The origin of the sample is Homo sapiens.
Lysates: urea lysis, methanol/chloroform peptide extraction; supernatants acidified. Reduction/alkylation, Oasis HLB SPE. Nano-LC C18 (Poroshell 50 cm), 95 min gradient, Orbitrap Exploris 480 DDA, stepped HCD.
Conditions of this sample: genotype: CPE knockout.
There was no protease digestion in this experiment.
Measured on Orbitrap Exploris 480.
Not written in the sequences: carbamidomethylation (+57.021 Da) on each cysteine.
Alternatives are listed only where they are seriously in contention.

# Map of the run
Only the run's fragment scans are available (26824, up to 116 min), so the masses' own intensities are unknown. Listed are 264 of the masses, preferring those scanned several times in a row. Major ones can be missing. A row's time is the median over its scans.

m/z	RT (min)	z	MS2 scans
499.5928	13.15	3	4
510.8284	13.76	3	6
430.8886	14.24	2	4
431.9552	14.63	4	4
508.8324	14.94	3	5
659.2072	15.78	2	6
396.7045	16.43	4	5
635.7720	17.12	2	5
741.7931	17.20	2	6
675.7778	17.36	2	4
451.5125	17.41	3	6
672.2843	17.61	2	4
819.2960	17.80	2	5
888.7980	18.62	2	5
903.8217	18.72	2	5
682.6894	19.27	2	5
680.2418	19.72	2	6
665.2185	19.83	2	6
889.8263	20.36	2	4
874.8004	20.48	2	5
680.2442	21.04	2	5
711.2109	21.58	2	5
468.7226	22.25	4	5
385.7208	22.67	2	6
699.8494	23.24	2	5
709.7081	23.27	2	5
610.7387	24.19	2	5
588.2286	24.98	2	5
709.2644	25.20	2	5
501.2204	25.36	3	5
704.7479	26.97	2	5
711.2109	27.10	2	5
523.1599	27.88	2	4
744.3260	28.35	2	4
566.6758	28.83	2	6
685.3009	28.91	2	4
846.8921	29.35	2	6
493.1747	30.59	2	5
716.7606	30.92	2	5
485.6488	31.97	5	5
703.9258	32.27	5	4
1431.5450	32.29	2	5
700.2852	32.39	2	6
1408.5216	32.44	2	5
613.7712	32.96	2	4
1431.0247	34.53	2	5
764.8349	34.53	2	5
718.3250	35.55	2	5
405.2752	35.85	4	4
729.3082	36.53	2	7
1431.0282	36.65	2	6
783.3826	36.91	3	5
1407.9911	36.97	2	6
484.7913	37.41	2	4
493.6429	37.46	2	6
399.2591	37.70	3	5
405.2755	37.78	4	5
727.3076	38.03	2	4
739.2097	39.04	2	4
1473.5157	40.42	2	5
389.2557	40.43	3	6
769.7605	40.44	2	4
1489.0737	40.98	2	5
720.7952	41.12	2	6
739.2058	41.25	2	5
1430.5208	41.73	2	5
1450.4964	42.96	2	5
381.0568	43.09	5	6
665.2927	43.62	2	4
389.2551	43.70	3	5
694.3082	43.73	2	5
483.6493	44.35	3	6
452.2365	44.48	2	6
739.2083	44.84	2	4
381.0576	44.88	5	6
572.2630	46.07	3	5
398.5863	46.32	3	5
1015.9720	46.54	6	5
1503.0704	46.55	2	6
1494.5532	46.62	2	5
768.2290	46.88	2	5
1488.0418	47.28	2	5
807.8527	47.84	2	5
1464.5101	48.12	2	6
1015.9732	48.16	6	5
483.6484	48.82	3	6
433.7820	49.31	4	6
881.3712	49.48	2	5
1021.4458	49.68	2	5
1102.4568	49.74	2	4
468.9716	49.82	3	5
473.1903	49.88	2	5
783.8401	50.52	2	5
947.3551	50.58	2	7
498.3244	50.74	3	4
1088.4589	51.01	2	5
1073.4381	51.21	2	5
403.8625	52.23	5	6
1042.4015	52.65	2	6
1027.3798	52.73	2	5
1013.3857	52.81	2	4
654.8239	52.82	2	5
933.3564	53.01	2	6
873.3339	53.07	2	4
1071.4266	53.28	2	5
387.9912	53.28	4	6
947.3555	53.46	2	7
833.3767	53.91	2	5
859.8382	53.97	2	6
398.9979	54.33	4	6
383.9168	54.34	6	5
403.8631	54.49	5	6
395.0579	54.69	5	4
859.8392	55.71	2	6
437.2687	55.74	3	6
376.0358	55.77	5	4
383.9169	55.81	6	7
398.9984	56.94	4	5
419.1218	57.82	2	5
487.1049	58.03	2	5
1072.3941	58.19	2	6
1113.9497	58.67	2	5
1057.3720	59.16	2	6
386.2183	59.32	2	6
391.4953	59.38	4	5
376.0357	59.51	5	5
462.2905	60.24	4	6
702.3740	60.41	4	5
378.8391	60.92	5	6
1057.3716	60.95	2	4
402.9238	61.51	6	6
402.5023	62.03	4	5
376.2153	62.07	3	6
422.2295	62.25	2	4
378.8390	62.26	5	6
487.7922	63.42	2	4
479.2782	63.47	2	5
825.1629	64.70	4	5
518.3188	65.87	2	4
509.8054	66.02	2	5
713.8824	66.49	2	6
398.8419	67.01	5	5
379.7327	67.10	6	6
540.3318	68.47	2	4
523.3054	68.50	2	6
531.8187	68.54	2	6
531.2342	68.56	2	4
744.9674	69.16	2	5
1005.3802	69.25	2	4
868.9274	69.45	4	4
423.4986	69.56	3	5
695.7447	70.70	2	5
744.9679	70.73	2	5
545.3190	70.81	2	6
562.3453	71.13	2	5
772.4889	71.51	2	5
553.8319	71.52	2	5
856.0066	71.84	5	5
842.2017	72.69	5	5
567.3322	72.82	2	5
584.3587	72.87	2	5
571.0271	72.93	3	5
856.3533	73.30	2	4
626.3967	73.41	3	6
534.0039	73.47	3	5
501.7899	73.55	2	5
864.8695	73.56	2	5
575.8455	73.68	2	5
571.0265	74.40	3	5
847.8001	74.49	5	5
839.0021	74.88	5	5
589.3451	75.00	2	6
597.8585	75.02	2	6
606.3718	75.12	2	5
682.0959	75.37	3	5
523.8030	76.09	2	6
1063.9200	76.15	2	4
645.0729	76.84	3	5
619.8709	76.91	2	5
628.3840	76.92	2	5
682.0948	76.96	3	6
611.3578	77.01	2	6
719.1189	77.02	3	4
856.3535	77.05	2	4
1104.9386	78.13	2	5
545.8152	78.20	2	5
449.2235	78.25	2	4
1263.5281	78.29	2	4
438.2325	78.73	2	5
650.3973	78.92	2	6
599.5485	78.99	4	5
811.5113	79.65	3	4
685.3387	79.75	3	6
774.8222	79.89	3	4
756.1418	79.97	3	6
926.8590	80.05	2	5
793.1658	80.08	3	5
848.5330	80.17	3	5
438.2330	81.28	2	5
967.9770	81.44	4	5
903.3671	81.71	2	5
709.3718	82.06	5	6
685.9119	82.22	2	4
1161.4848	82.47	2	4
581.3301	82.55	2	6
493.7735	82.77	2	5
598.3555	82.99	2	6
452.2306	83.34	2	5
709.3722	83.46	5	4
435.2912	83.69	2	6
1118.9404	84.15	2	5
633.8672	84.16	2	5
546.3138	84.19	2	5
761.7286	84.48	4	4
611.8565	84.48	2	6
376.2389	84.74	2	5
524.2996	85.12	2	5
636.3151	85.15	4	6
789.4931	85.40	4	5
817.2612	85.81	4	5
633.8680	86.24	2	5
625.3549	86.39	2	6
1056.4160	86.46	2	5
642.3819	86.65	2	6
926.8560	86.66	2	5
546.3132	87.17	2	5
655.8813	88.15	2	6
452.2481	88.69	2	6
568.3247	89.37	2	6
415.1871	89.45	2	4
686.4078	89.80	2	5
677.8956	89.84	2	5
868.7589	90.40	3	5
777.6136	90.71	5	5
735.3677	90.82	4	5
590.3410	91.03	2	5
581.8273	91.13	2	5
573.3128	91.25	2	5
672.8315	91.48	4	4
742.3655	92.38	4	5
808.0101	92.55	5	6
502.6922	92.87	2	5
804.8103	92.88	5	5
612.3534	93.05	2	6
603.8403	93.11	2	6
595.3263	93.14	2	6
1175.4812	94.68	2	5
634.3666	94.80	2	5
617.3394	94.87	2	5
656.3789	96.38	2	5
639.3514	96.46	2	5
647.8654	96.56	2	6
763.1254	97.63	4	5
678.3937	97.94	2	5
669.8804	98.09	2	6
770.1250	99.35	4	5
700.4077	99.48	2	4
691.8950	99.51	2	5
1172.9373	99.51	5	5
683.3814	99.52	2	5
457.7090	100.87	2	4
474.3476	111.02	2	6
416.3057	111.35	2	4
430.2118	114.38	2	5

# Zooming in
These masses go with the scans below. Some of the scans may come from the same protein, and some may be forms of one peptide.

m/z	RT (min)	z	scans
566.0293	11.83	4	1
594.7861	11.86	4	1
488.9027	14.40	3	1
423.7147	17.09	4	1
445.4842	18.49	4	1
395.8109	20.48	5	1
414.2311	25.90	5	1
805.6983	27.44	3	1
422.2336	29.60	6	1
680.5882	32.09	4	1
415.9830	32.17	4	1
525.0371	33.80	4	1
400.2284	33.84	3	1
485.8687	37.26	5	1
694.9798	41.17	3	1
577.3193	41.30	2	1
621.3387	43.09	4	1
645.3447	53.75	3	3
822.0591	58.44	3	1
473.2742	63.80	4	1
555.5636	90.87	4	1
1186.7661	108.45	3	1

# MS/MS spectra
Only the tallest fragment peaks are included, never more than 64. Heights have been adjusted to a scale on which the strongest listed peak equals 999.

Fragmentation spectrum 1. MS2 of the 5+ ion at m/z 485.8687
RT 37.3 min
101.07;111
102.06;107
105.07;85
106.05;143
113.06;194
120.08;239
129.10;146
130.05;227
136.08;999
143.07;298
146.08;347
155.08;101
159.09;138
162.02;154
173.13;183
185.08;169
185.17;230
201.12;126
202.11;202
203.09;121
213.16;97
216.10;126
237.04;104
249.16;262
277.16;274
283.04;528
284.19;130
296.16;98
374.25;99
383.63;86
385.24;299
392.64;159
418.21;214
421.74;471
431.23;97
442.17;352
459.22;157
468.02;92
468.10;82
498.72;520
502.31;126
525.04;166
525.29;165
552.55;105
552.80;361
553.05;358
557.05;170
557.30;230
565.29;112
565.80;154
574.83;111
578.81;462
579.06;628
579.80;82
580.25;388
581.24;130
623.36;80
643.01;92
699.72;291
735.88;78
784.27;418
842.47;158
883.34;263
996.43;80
Annotation: 374.25: y3 +AKR, 502.31: y4 +Q, 842.47: y7 +PGW, 421.74: y7^2+, 565.29: y10^2+ +SAE, 643.01: y17^3+, 699.72: y19^3+ +GL, 201.12: b2 +LS, 173.13: a2, 101.07: imm Q, 102.06: imm E, 159.09: imm W
Potential peptides: {"LSQGLVDREKGLSAEPGWQAKR": "very likely, 90%"}
Source protein: Chromogranin-A (CHGA, P10645)

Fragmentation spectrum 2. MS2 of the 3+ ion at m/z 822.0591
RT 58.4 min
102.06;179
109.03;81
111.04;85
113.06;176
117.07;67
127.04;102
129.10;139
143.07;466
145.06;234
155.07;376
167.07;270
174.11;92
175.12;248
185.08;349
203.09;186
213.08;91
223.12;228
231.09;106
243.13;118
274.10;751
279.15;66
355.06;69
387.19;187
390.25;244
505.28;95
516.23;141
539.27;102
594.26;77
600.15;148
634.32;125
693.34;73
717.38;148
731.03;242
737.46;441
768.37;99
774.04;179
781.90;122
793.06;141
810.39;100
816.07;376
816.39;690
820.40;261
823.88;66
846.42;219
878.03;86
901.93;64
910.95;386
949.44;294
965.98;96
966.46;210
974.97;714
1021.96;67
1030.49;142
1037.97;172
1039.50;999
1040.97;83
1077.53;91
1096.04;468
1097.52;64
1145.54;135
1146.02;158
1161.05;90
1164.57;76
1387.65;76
Annotation: 175.12: y1 +R, 390.25: y3 +SK, 505.28: y4 +D, 634.32: y5 +E, 820.40: y6 +W, 949.44: y7 +E, 1077.53: y8 +K, 539.27: y8^2+, 1164.57: y9 +S, 717.38: y11^2+ +RL, 781.90: y12^2+ +E, 846.42: y13^2+ +E, 910.95: y14^2+ +E, 974.97: y15^2+ +Q, 1039.50: y16^2+ +E, 1096.04: y17^2+ +L, 731.03: y17^3+, 774.04: y18^3+ +E, 145.06: b2 +SG, 274.10: b3 +E, 387.19: b4 +L, 516.23: b5 +E, 594.26: b10^2+, 1387.65: b12 +LS, 1037.97: b17^2+, 1145.54: b19^2+ +SK, 901.93: y14-18^2+, 965.98: y15-18^2+, 966.46: y15-17^2+, 1030.49: y16-18^2+, 117.07: a2, 816.39: precursor-17^3+, 243.13: int EL, 102.06: imm E
Potential peptides: {"SGELEQEEERLSKEWEDSKR": "near certain, 99%"}
Source protein: Chromogranin-A (CHGA, P10645)

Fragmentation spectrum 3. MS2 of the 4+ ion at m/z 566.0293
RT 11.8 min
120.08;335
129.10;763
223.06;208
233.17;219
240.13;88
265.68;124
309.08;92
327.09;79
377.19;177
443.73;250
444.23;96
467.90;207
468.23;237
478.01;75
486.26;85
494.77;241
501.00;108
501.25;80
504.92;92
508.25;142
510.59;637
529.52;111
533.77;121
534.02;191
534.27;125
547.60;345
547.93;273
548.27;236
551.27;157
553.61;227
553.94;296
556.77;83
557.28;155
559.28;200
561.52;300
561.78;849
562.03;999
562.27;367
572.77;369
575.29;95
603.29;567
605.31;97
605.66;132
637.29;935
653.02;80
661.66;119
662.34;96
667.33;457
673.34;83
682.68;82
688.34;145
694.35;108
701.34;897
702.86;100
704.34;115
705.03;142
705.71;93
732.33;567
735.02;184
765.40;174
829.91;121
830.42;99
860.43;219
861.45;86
Annotation: 443.73: y8^2+, 508.25: y9^2+ +E, 572.77: y10^2+ +E, 637.29: y11^2+ +E, 701.34: y12^2+ +K, 467.90: y12^3+, 765.40: y13^2+ +K, 510.59: y13^3+, 829.91: y14^2+ +E, 553.61: y14^3+, 377.19: b3 +RGY, 603.29: b5 +PE, 732.33: b6 +E, 860.43: b7 +K, 494.77: b8^2+ +K, 559.28: b9^2+ +E, 688.34: b11^2+ +EE, 704.34: a6, 561.52: precursor-18^4+, 561.78: precursor-17^4+, 468.23: y12^3+ M+1, 553.94: y14^3+ M+1, 562.03: precursor-17^4+ M+1
Potential peptides: {"RGYPEEKKEEEGSANRRPE": "very likely, 90%"}
Source protein: Chromogranin-A (CHGA, P10645)

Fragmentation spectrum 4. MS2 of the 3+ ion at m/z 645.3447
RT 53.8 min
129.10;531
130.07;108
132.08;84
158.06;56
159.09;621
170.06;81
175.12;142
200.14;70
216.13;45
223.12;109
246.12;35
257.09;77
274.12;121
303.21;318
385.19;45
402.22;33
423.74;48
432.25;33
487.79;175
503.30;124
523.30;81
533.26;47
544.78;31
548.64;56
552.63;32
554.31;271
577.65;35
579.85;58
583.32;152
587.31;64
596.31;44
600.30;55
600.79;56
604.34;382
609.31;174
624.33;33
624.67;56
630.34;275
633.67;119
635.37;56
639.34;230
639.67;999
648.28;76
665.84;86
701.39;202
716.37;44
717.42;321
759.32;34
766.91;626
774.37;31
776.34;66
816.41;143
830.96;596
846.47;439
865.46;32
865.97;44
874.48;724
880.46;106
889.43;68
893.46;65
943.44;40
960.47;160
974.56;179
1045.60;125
Annotation: 175.12: y1 +R, 303.21: y2 +K, 432.25: y3 +E, 503.30: y4 +A, 604.34: y5 +T, 717.42: y6 +L, 846.47: y7 +E, 423.74: y7^2+, 974.56: y8 +K, 487.79: y8^2+, 1045.60: y9 +A, 523.30: y9^2+, 579.85: y10^2+ +L, 701.39: y12^2+ +DQ, 766.91: y13^2+ +M, 830.96: y14^2+ +K, 554.31: y14^3+, 874.48: y15^2+ +S, 583.32: y15^3+, 274.12: b2 +WS, 402.22: b3 +K, 533.26: b4 +M, 648.28: b5 +D, 776.34: b6 +Q, 889.43: b7 +L, 960.47: b8 +A, 544.78: b9^2+ +K, 609.31: b10^2+ +E, 665.84: b11^2+ +L, 716.37: b12^2+ +T, 816.41: b14^2+ +AE, 880.46: b15^2+ +K, 587.31: y5-17, 635.37: y11-17^2+, 865.46: y15-18^2+, 865.97: y15-17^2+, 385.19: b3-17, 759.32: b6-17, 943.44: b8-17, 600.30: b10-18^2+, 600.79: b10-17^2+, 246.12: a2, 639.34: precursor-18^3+, 639.67: precursor-17^3+, 200.14: int AK, 216.13: int SK, 159.09: imm W
Potential peptides: {"WSKMDQLAKELTAEKR": "near certain, 99%"}
Source protein: Chromogranin-A (CHGA, P10645)

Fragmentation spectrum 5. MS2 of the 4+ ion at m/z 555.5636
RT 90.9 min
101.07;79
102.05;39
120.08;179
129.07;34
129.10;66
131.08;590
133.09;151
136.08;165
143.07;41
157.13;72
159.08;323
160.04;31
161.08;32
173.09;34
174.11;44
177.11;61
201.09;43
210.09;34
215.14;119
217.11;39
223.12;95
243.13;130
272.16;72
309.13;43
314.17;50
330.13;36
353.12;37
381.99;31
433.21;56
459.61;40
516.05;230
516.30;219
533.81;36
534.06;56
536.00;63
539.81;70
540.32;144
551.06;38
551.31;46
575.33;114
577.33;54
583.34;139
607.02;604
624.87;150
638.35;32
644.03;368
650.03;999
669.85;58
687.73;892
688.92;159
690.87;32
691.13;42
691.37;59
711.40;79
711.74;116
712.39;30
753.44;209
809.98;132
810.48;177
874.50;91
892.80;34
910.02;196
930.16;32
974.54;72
Annotation: 539.81: y9^2+, 575.33: y10^2+ +A, 624.87: y11^2+ +V, 688.92: y12^2+ +K, 459.61: y12^3+, 753.44: y13^2+ +E, 809.98: y14^2+ +L, 540.32: y14^3+, 874.50: y15^2+ +E, 583.34: y15^3+, 910.02: y16^2+ +A, 607.02: y16^3+, 974.54: y17^2+ +E, 650.03: y17^3+, 687.73: y18^3+ +I, 516.05: y18^4+, 711.40: y19^3+ +A, 533.81: y19^4+, 159.08: b2 +SA, 272.16: b3 +I, 131.08: a2, 551.06: precursor-18^4+, 551.31: precursor-17^4+, 201.09: int EA, 215.14: int IE-28, 243.13: int IE, 314.17: int AIE, 330.13: int EAE, 101.07: imm Q, 102.05: imm E, 516.30: y18^4+ M+1, 534.06: y19^4+ M+1, 711.74: y19^3+ M+1, 810.48: y14^2+ M+1
Potential peptides: {"SAIEAELEKVAHQLQALRRG": "near certain, 99%"}
Source protein: Chromogranin-A (CHGA, P10645)

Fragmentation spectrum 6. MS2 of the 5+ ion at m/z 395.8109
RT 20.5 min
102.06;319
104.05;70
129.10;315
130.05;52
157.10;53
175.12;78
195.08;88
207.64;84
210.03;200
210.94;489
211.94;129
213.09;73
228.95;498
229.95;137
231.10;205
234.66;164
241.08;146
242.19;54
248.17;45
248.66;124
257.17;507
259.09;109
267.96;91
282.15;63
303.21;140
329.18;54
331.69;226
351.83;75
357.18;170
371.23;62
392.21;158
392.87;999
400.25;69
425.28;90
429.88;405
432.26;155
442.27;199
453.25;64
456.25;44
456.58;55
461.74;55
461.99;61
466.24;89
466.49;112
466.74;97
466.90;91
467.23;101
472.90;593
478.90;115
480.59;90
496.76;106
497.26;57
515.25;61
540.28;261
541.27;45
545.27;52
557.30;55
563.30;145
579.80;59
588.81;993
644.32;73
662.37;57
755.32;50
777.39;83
Annotation: 175.12: y1 +R, 303.21: y2 +K, 432.26: y3 +E, 563.30: y4 +M, 282.15: y4^2+, 662.37: y5 +V, 331.69: y5^2+, 777.39: y6 +D, 453.25: y7^2+ +K, 496.76: y8^2+ +S, 540.28: y9^2+ +S, 588.81: y10^2+ +P, 392.87: y10^3+, 478.90: y12^3+ +EE, 242.19: b2 +LK, 371.23: b3 +E, 442.27: b4 +A, 579.80: y10-18^2+, 644.32: y11-18^2+, 392.21: precursor-18^5+, 329.18: int KEA, 515.25: int PSSKD, 102.06: imm E, 104.05: imm M
Potential peptides: {"LKEAVEEPSSKDVMEKR": "near certain, 99%"}
Source protein: Chromogranin-A (CHGA, P10645)

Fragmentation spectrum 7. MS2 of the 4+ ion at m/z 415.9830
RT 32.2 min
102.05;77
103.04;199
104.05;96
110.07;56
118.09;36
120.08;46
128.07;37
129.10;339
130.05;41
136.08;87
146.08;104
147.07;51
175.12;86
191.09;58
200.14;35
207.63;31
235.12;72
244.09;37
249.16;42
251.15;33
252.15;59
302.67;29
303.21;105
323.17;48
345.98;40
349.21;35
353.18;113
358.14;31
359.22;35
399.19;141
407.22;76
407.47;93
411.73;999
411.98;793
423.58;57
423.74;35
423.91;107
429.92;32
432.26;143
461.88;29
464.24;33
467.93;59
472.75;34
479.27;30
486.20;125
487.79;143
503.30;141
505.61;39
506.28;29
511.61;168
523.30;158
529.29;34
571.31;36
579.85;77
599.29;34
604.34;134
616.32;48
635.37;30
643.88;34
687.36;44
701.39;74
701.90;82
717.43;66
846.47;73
Compared with scan 4, the neutral mass is about 273.11 Da lighter. Recurring here: scan 4's y5, y6, y7, y7^2+, y8^2+, y9^2+, y10^2+ and y12^2+. Moved by the same mass, divided by the ion's charge: that scan's b7 to 616.32 (b5 here), b8 to 687.36 (b6 here), b10^2+ to 472.75 (b8^2+ here), b11^2+ to 529.29 (b9^2+ here).
Annotation: 175.12: y1 +R, 303.21: y2 +K, 432.26: y3 +E, 503.30: y4 +A, 252.15: y4^2+, 604.34: y5 +T, 302.67: y5^2+, 717.43: y6 +L, 359.22: y6^2+, 846.47: y7 +E, 423.74: y7^2+, 487.79: y8^2+ +K, 523.30: y9^2+ +A, 349.21: y9^3+, 579.85: y10^2+ +L, 643.88: y11^2+ +Q, 701.39: y12^2+ +D, 467.93: y12^3+, 511.61: y13^3+ +M, 616.32: b5, 687.36: b6 +A, 472.75: b8^2+ +KE, 529.29: b9^2+ +L, 207.63: y3-18^2+, 479.27: y8-17^2+, 635.37: y11-17^2+, 358.14: b3-17, 486.20: b4-17, 599.29: b5-17, 464.24: b8-17^2+, 571.31: b10-17^2+, 411.73: precursor-17^4+, 200.14: int AK, 244.09: int DQ, 102.05: imm E, 104.05: imm M, 411.98: precursor-17^4+ M+1, 701.90: y12^2+ M+1
Potential peptides: {"KMDQLAKELTAEKR": "near certain, 99%"}
Source protein: Chromogranin-A (CHGA, P10645)

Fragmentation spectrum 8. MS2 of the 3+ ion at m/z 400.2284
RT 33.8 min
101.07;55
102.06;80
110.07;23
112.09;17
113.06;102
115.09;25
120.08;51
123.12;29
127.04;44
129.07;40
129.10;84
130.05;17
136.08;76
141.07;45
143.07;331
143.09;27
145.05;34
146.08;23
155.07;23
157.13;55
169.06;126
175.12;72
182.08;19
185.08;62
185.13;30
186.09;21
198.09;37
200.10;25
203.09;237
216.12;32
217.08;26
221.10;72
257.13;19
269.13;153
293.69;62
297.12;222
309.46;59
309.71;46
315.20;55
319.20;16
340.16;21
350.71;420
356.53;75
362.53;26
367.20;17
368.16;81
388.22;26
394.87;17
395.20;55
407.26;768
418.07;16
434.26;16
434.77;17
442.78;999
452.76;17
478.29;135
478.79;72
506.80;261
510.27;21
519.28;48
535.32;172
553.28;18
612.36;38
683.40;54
Annotation: 175.12: y1 +R, 315.20: y5^2+, 350.71: y6^2+ +A, 407.26: y7^2+ +L, 442.78: y8^2+ +A, 478.29: y9^2+ +A, 319.20: y9^3+, 506.80: y10^2+ +G, 535.32: y11^2+ +G, 612.36: y5-17, 683.40: y6-17, 434.26: y8-17^2+, 169.06: b2-18, 297.12: b4-18, 368.16: b5-18, 102.06: a1, 101.07: int GA-28, 129.07: int GA, 157.13: int AL-28, 185.13: int AL, 186.09: int AN, 200.10: int GAA, 257.13: int ANA, 112.09: imm R-17
Potential peptides: {"EGGAALANALRR": "near certain, 99%"}
Source protein: Receptor-type tyrosine-protein phosphatase N2 (PTPRN2, Q92932)

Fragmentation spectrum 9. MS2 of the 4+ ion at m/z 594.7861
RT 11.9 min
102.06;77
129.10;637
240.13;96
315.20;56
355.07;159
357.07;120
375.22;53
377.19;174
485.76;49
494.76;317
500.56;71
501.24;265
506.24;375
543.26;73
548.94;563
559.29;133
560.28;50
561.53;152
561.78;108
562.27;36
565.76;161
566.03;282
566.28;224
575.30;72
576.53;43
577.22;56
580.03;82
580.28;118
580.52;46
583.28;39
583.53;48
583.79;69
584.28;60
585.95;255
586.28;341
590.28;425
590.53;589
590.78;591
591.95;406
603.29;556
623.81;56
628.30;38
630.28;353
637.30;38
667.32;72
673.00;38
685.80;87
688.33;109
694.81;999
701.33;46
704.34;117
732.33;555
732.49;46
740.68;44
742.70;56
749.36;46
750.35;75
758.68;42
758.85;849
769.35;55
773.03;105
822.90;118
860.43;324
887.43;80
Compared with scan 3, the neutral mass is about 115.03 Da heavier. Recurring here: scan 3's b3, b5, b6, b7, b8^2+, b9^2+ and b11^2+. Shifted by that mass, divided by the ion's charge: scan 3's y8^2+ to 501.24 (y9^2+ here), y9^2+ to 565.76 (y10^2+ here), y10^2+ to 630.28 (y11^2+ here), y11^2+ to 694.81 (y12^2+ here), y12^2+ to 758.85 (y13^2+ here).
Annotation: 501.24: y9^2+, 565.76: y10^2+ +E, 630.28: y11^2+ +E, 694.81: y12^2+ +E, 758.85: y13^2+ +K, 506.24: y13^3+, 822.90: y14^2+ +K, 548.94: y14^3+, 887.43: y15^2+ +E, 591.95: y15^3+, 667.32: y17^3+ +PE, 740.68: y19^3+ +GY, 377.19: b3 +RGY, 603.29: b5 +PE, 732.33: b6 +E, 860.43: b7 +K, 494.76: b8^2+ +K, 559.29: b9^2+ +E, 623.81: b10^2+ +E, 688.33: b11^2+ +E, 673.00: b17^3+, 769.35: y6-17, 685.80: y12-18^2+, 485.76: b8-18^2+, 575.30: a5, 704.34: a6, 590.28: precursor-18^4+, 590.53: precursor-17^4+, 102.06: imm E, 590.78: precursor-17^4+ M+1
Potential peptides: {"RGYPEEKKEEEGSANRRPED": "near certain, 99%"}
Source protein: Chromogranin-A (CHGA, P10645)

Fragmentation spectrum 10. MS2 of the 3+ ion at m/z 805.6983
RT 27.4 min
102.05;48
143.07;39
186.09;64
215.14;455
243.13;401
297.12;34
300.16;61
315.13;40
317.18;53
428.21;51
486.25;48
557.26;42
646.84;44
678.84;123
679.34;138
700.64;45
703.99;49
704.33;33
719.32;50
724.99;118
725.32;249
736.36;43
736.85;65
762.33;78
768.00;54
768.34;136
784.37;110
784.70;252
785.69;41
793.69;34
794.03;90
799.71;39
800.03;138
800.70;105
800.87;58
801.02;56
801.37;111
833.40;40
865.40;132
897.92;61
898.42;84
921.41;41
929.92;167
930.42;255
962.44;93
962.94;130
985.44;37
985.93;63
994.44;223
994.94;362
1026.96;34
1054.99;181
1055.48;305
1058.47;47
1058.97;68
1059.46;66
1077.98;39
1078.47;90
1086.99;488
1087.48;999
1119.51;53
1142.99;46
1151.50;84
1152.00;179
Annotation: 486.25: y8^2+, 678.84: y11^2+ +NRD, 736.36: y12^2+ +D, 800.87: y13^2+ +E, 865.40: y14^2+ +E, 929.92: y15^2+ +E, 994.44: y16^2+ +E, 1058.47: y17^2+ +Q, 724.99: y18^3+ +G, 1151.50: y19^2+ +E, 768.00: y19^3+, 243.13: b2 +LE, 300.16: b3 +G, 428.21: b4 +Q, 557.26: b5 +E, 646.84: y11-64^2+, 833.40: y14-64^2+, 897.92: y15-64^2+, 921.41: y15-17^2+, 962.44: y16-64^2+, 985.44: y16-18^2+, 985.93: y16-17^2+, 1077.98: y18-18^2+, 1078.47: y18-17^2+, 1119.51: y19-64^2+, 1142.99: y19-17^2+, 994.94: b17-18^2+, 215.14: a2, 784.37: precursor-64^3+, 800.03: precursor-17^3+, 186.09: int GQ, 297.12: int EGQ-18, 315.13: int EGQ, 102.05: imm E, 679.34: y11^2+ M+1, 725.32: y18^3+ M+1, 736.85: y12^2+ M+1, 768.34: y19^3+ M+1, 784.70: precursor-64^3+ M+1, 801.37: y13^2+ M+1, 898.42: y15-64^2+ M+1, 930.42: y15^2+ M+1, 962.94: y16-64^2+ M+1, 1058.97: y17^2+ M+1, 1152.00: y19^2+ M+1
Potential peptides: {"LEGQEEEEDNRDSSM(ox)KLSFR": "near certain, 99%"}
Source protein: Chromogranin-A (CHGA, P10645)

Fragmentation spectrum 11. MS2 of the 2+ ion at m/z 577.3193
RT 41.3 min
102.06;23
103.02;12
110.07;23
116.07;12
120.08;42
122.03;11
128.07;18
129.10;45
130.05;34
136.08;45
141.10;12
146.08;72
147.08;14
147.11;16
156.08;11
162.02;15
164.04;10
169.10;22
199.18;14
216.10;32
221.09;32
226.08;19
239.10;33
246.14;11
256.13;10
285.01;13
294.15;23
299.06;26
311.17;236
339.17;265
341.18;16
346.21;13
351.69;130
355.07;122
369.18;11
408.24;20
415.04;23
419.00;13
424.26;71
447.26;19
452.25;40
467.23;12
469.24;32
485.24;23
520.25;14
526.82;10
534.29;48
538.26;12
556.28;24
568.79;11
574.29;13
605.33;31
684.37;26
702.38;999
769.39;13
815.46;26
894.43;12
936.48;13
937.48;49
Annotation: 147.11: y1 +K, 346.21: y4 +GAA, 447.26: y5 +T, 534.29: y6 +S, 605.33: y7 +A, 702.38: y8 +P, 351.69: y8^2+, 815.46: y9 +I, 408.24: y9^2+, 226.08: b2 +(pyro)-QN, 339.17: b3 +I, 452.25: b4 +I, 936.48: b10, 129.10: y1-18, 684.37: y8-18, 311.17: a3, 424.26: a4, 141.10: int PA-28, 169.10: int PA, 256.13: int PAS, 485.24: int PASTGA
Potential peptides: {"(pyro)-QNIIPASTGAAK": "near certain, 98%"}
Source protein: Glyceraldehyde-3-phosphate dehydrogenase (GAPDH, P04406) (or a close relative)

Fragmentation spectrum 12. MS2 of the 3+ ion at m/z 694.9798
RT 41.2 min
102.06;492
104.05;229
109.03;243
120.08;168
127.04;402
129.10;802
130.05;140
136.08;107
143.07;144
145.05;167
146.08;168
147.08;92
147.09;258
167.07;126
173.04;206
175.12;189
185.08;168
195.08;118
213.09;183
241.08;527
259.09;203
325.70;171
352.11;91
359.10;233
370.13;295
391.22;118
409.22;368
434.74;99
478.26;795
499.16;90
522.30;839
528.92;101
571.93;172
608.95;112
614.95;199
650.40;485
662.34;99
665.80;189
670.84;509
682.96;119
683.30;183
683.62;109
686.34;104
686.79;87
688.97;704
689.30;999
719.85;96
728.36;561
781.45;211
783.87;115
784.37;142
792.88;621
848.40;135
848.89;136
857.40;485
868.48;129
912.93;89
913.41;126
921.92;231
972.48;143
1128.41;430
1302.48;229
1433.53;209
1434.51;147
Annotation: 175.12: y1 +R, 409.22: y3 +SF, 522.30: y4 +L, 650.40: y5 +K, 325.70: y5^2+, 781.45: y6 +M, 391.22: y6^2+, 868.48: y7 +S, 434.74: y7^2+, 478.26: y8^2+ +S, 670.84: y11^2+ +NRD, 728.36: y12^2+ +D, 792.88: y13^2+ +E, 857.40: y14^2+ +E, 571.93: y14^3+, 921.92: y15^2+ +E, 614.95: y15^3+, 241.08: b2 +(pyro)-QE, 370.13: b3 +E, 499.16: b4 +E, 1128.41: b9, 1302.48: b11 +SS, 662.34: y11-17^2+, 719.85: y12-17^2+, 783.87: y13-18^2+, 784.37: y13-17^2+, 848.89: y14-17^2+, 913.41: y15-17^2+, 352.11: b3-18, 213.09: a2, 688.97: precursor-18^3+, 689.30: precursor-17^3+, 259.09: int EE, 102.06: imm E, 104.05: imm M, 120.08: imm F
Potential peptides: {"(pyro)-QEEEEDNRDSSMKLSFR": "very likely, 90%"}
Source protein: Chromogranin-A (CHGA, P10645)

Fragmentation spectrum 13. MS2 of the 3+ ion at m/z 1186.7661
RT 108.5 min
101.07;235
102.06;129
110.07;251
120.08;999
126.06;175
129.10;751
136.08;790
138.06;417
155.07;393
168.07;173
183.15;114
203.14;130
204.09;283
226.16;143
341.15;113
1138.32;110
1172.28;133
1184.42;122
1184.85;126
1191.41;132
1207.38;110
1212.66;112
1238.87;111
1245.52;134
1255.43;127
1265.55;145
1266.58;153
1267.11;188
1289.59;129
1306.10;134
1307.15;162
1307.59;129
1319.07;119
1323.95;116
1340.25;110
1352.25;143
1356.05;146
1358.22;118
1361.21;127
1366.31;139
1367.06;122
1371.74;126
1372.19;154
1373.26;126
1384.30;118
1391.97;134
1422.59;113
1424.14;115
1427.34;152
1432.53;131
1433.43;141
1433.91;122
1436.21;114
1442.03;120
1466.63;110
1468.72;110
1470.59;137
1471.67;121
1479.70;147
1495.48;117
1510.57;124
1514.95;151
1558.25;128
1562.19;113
Annotation: none
Potential peptides: not identified

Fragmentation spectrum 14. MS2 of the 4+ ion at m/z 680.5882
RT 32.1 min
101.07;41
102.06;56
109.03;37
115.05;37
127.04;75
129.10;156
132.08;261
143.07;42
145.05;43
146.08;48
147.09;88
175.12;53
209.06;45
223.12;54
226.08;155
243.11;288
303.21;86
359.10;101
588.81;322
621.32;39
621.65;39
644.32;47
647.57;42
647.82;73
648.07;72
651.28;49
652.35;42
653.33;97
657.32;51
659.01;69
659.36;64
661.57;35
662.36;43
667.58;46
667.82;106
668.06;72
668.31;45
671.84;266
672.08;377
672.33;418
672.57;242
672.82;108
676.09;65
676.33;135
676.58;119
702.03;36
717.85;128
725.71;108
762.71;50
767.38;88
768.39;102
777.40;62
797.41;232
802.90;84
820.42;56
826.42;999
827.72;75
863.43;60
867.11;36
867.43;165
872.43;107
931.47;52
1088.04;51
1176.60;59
Against scan 6, this peptide measures about 744.31 Da heavier. Recurring here: scan 6's y1, y2, y5, y6 and y10^2+.
Annotation: 175.12: y1 +R, 303.21: y2 +K, 662.36: y5 +VME, 777.40: y6 +D, 1176.60: y10, 588.81: y10^2+, 653.33: y11^2+ +E, 717.85: y12^2+ +E, 767.38: y13^2+ +V, 802.90: y14^2+ +A, 867.43: y15^2+ +E, 931.47: y16^2+ +K, 621.32: y16^3+, 659.01: y17^3+ +L, 702.03: y18^3+ +E, 1088.04: y19^2+ +A, 725.71: y19^3+, 768.39: y20^3+ +Q, 797.41: y21^3+ +S, 826.42: y22^3+ +S, 243.11: b2 +NQ, 644.32: y11-18^2+, 226.08: b2-17, 676.09: precursor-18^4+, 676.33: precursor-17^4+, 101.07: imm Q, 102.06: imm E, 676.58: precursor-17^4+ M+1
Potential peptides: {"NQSSQAELKEAVEEPSSKDVMEKR": "near certain, 99%"}
Source protein: Chromogranin-A (CHGA, P10645)

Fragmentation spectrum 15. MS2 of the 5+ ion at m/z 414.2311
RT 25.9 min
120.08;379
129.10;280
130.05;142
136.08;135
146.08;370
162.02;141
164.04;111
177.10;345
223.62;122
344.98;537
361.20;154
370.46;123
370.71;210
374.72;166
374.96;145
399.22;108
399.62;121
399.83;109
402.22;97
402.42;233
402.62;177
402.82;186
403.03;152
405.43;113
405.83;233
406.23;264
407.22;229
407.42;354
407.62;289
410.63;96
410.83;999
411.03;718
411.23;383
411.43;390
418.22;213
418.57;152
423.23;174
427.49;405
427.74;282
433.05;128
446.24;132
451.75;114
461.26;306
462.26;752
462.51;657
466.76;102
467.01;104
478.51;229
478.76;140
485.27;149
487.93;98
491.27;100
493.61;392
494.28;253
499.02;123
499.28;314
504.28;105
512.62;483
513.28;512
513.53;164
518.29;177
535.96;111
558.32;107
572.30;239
Annotation: 446.24: y4, 223.62: y4^2+, 423.23: y7^2+ +GWR, 499.28: y12^3+, 518.29: y13^3+ +G, 361.20: b3 +GFR, 418.22: b4 +G, 572.30: b6 +PG, 177.10: a2, 410.63: precursor-18^5+, 410.83: precursor-17^5+, 120.08: imm F, 411.03: precursor-17^5+ M+1, 411.23: precursor-17^5+ M+2, 411.43: precursor-17^5+ M+3
Potential peptides: {"GFRGPGPQLRRGWRPSSR": "very likely, 90%"}
Source protein: Chromogranin-A (CHGA, P10645)

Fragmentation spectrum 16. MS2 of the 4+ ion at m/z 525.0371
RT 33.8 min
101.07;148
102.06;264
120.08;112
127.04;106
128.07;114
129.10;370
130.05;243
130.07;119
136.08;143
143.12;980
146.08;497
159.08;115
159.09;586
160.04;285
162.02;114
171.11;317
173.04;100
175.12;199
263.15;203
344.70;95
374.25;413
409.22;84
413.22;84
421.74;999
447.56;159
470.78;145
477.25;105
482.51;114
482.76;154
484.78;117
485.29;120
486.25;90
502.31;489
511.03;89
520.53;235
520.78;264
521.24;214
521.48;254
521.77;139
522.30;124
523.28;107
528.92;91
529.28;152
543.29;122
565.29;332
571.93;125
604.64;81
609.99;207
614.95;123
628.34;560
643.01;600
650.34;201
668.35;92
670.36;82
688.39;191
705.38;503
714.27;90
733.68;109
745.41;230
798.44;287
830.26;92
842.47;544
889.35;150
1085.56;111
Compared with scan 1, the neutral mass is about 328.19 Da lighter. Recurring here: that scan's y3, y4, y7, y7^2+, y10^2+ and y17^3+.
Annotation: 175.12: y1 +R, 374.25: y3 +AK, 502.31: y4 +Q, 688.39: y5 +W, 344.70: y5^2+, 745.41: y6 +G, 842.47: y7 +P, 421.74: y7^2+, 521.77: y9^2+ +AE, 565.29: y10^2+ +S, 650.34: y12^2+ +GL, 609.99: y16^3+, 643.01: y17^3+ +V, 482.51: y17^4+, 171.11: b2 +GL, 670.36: b6, 484.78: b9^2+ +KGL, 628.34: b12^2+ +SAE, 705.38: b14^2+ +PG, 485.29: y4-17, 413.22: y7-17^2+, 477.25: y8-18^2+, 668.35: b13-17^2+, 143.12: a2, 520.53: precursor-18^4+, 520.78: precursor-17^4+, 159.08: int SA, 529.28: int DREK, 101.07: imm Q, 102.06: imm E, 159.09: imm W, 482.76: y17^4+ M+1
Potential peptides: {"GLVDREKGLSAEPGWQAKR": "near certain, 99%"}
Source protein: Chromogranin-A (CHGA, P10645)

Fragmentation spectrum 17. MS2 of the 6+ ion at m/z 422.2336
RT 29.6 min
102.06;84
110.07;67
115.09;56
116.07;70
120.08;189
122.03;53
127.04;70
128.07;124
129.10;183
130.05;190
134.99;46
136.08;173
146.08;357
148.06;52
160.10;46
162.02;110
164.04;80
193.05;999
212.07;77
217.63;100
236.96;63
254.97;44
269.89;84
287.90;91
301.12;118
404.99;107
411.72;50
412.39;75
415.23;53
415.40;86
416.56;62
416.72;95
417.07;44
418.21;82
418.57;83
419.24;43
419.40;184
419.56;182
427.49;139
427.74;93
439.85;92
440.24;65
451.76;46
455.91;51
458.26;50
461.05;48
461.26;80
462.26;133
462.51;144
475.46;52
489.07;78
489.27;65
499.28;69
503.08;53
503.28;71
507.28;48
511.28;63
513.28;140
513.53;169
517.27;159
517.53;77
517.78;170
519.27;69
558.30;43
Annotation: 499.28: y12^3+, 462.26: b4, 519.27: b5 +G, 411.72: b7^2+ +FR, 440.24: b8^2+ +G, 517.27: b10^2+ +PG, 419.24: precursor-18^6+, 419.40: precursor-17^6+, 120.08: imm F, 136.08: imm Y, 419.56: precursor-17^6+ M+1, 517.78: b10^2+ M+1
Potential peptides: {"ARAYGFRGPGPQLRRGWRPSSR": "toss-up, 60%"}
Source protein: Chromogranin-A (CHGA, P10645), if the peptide is right

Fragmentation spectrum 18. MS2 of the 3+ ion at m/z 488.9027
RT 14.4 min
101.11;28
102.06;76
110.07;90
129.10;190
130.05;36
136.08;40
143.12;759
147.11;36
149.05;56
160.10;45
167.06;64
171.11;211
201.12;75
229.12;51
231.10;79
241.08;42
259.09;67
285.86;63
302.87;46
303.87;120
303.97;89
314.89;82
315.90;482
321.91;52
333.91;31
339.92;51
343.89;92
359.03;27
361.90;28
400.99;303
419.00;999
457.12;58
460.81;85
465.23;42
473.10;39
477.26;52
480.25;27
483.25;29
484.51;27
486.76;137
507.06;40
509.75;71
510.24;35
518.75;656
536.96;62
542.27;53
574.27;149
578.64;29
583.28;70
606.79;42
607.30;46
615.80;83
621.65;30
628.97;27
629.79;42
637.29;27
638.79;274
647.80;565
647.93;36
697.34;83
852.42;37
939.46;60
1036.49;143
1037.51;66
Annotation: 147.11: y1 +K, 637.29: y5, 852.42: y7 +SK, 939.46: y8 +S, 1036.49: y9 +P, 518.75: y9^2+, 583.28: y10^2+ +E, 647.80: y11^2+ +E, 697.34: y12^2+ +V, 465.23: y12^3+, 171.11: b2 +AV, 129.10: y1-18, 486.76: y9-64^2+, 509.75: y9-18^2+, 510.24: y9-17^2+, 574.27: y10-18^2+, 615.80: y11-64^2+, 638.79: y11-18^2+, 143.12: a2, 201.12: int VE-28, 229.12: int VE, 231.10: int EE-28, 241.08: int EE-18, 259.09: int EE, 101.11: imm K, 102.06: imm E
Potential peptides: {"AVEEPSSKDVM(ox)EK": "near certain, 99%"}
Source protein: Chromogranin-A (CHGA, P10645)

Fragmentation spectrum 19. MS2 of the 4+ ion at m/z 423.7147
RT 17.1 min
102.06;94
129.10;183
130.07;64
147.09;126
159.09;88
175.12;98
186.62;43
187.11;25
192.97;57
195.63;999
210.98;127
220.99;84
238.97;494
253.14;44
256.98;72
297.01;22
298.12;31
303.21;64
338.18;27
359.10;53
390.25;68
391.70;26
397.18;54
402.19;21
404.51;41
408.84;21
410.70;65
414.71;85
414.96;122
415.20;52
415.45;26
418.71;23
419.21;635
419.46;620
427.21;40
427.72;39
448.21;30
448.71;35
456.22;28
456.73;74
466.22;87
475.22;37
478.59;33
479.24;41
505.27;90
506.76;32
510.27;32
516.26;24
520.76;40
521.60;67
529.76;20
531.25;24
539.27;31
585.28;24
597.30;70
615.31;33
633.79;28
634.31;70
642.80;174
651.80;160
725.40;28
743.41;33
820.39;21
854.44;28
Against scan 2, the neutral mass is about 772.33 Da lighter. Shared peaks include that scan's y1, y3, y4 and y8^2+. Moved by the same mass, divided by the ion's charge: scan 2's b17^2+ to 651.80 (b10^2+ here).
Annotation: 175.12: y1 +R, 303.21: y2 +K, 390.25: y3 +S, 195.63: y3^2+, 505.27: y4 +D, 253.14: y4^2+, 410.70: y6^2+ +WE, 475.22: y7^2+ +E, 539.27: y8^2+ +K, 478.59: y11^3+ +RLS, 521.60: y12^3+ +E, 615.31: b5, 743.41: b6 +K, 529.76: b8^2+ +EW, 651.80: b10^2+ +ED, 186.62: y3-18^2+, 187.11: y3-17^2+, 402.19: y6-17^2+, 466.22: y7-18^2+, 397.18: b3-18, 510.27: b4-18, 597.30: b5-18, 725.40: b6-18, 854.44: b7-18, 427.72: b7-18^2+, 520.76: b8-18^2+, 585.28: b9-18^2+, 642.80: b10-18^2+, 102.06: a1, 419.21: precursor-18^4+, 419.46: precursor-17^4+, 159.09: imm W
Potential peptides: {"EERLSKEWEDSKR": "near certain, 99%"}
Source protein: Chromogranin-A (CHGA, P10645)

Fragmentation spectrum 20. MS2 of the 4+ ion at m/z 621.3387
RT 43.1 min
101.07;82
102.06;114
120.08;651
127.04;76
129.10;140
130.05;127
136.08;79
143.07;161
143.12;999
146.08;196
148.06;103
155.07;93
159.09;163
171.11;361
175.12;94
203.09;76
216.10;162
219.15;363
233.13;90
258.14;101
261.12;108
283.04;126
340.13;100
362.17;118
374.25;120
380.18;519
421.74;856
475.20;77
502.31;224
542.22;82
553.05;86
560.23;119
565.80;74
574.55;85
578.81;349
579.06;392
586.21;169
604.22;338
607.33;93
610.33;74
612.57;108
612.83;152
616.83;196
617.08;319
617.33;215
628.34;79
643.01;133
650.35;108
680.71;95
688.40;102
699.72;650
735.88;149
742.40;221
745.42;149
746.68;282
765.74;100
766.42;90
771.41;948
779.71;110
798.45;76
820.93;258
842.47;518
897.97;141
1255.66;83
Relative to scan 1, this peptide measures about 57.02 Da heavier. Recurring here: that scan's y3, y4, y7, y7^2+, y17^3+ and y19^3+. Shifted by that mass: scan 1's b2 to 258.14 (b3 here).
Annotation: 175.12: y1 +R, 374.25: y3 +AK, 502.31: y4 +Q, 688.40: y5 +W, 745.42: y6 +G, 842.47: y7 +P, 421.74: y7^2+, 650.35: y12^2+, 643.01: y17^3+, 680.71: y18^3+ +L, 699.72: y19^3+ +G, 742.40: y20^3+ +Q, 771.41: y21^3+ +S, 578.81: y21^4+, 171.11: b2 +GL, 258.14: b3 +S, 820.93: b16^2+, 897.97: b18^2+ +PG, 612.83: y11-18^2+, 143.12: a2, 616.83: precursor-18^4+, 617.08: precursor-17^4+, 216.10: int SQ, 101.07: imm Q, 102.06: imm E, 159.09: imm W, 579.06: y21^4+ M+1, 617.33: precursor-17^4+ M+1
Potential peptides: {"GLSQGLVDREKGLSAEPGWQAKR": "near certain, 99%"}
Source protein: Chromogranin-A (CHGA, P10645)

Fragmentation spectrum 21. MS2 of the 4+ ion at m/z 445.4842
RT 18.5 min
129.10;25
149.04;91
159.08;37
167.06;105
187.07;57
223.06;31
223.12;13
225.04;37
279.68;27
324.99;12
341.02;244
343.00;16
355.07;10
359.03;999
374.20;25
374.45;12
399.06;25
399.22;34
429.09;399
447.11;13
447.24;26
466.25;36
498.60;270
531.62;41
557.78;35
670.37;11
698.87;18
Annotation: 279.68: y5^2+, 557.78: y11^2+, 447.24: y13^3+ +PK, 698.87: y14^2+ +G, 466.25: y14^3+, 498.60: y15^3+ +P, 374.20: y15^4+, 531.62: y16^3+ +V, 187.07: b2 +DA, 159.08: a2, 374.45: y15^4+ M+1
Potential peptides: {"DAVPGPKDGSAPEVRGAR": "very likely, 90%"}
Source protein: Neurosecretory protein VGF (VGF, O15240)

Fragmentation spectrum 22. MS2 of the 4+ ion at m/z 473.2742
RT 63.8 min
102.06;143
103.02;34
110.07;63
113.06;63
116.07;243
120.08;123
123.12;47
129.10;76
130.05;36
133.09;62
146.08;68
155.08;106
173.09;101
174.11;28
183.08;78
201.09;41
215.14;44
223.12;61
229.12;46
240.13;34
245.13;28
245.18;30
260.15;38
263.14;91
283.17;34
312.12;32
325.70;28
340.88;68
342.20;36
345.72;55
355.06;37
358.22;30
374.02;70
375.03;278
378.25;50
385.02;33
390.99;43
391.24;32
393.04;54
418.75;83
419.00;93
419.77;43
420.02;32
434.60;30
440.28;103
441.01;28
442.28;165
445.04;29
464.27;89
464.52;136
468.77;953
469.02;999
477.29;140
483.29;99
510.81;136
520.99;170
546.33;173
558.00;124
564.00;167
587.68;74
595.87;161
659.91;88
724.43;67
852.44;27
Annotation: 378.25: y6^2+, 442.28: y7^2+ +Q, 510.81: y8^2+ +H, 340.88: y8^3+, 546.33: y9^2+ +A, 595.87: y10^2+ +V, 659.91: y11^2+ +K, 440.28: y11^3+, 724.43: y12^2+ +E, 483.29: y12^3+, 520.99: y13^3+ +L, 390.99: y13^4+, 564.00: y14^3+ +E, 587.68: y15^3+ +A, 441.01: y15^4+, 201.09: b2 +EA, 183.08: b2-18, 312.12: b3-18, 852.44: b8-18, 102.06: a1, 173.09: a2, 468.77: precursor-18^4+, 469.02: precursor-17^4+, 110.07: imm H, 391.24: y13^4+ M+1
Potential peptides: {"EAELEKVAHQLQALRR-(amid)": "near certain, 99%"}
Source protein: Chromogranin-A (CHGA, P10645)

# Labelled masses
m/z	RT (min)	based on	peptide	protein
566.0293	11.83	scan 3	RGYPEEKKEEEGSANRRPE	CHGA
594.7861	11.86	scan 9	RGYPEEKKEEEGSANRRPED	CHGA
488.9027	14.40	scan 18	AVEEPSSKDVM(ox)EK	CHGA
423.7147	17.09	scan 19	EERLSKEWEDSKR	CHGA
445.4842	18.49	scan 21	DAVPGPKDGSAPEVRGAR	VGF
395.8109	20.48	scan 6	LKEAVEEPSSKDVMEKR	CHGA
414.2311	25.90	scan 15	GFRGPGPQLRRGWRPSSR	CHGA
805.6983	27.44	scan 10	LEGQEEEEDNRDSSM(ox)KLSFR	CHGA
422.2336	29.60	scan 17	ARAYGFRGPGPQLRRGWRPSSR (uncertain)	CHGA, if the peptide is right
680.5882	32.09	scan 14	NQSSQAELKEAVEEPSSKDVMEKR	CHGA
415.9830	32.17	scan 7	KMDQLAKELTAEKR	CHGA
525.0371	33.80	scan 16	GLVDREKGLSAEPGWQAKR	CHGA
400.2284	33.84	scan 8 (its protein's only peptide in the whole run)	EGGAALANALRR	PTPRN2 (rests on one peptide)
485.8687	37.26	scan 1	LSQGLVDREKGLSAEPGWQAKR	CHGA
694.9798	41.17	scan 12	(pyro)-QEEEEDNRDSSMKLSFR	CHGA
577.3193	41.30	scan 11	(pyro)-QNIIPASTGAAK	GAPDH (or a close relative)
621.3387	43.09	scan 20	GLSQGLVDREKGLSAEPGWQAKR	CHGA
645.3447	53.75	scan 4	WSKMDQLAKELTAEKR	CHGA
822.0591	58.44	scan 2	SGELEQEEERLSKEWEDSKR	CHGA
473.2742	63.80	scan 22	EAELEKVAHQLQALRR-(amid)	CHGA
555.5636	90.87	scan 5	SAIEAELEKVAHQLQALRRG	CHGA
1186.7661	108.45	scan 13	unassigned	-

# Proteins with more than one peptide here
- Scans 1, 2, 3, 4, 5, 6, 7, 9, 10, 12, 14, 15, 16, 18, 19, 20 and 22: 17 peptides of Chromogranin-A (CHGA, P10645). These scans cover residues 110-133, 205-227, 322-377, 382-399, 412-431 and 438-457 of its 457 residues. Scan 17 may belong here too.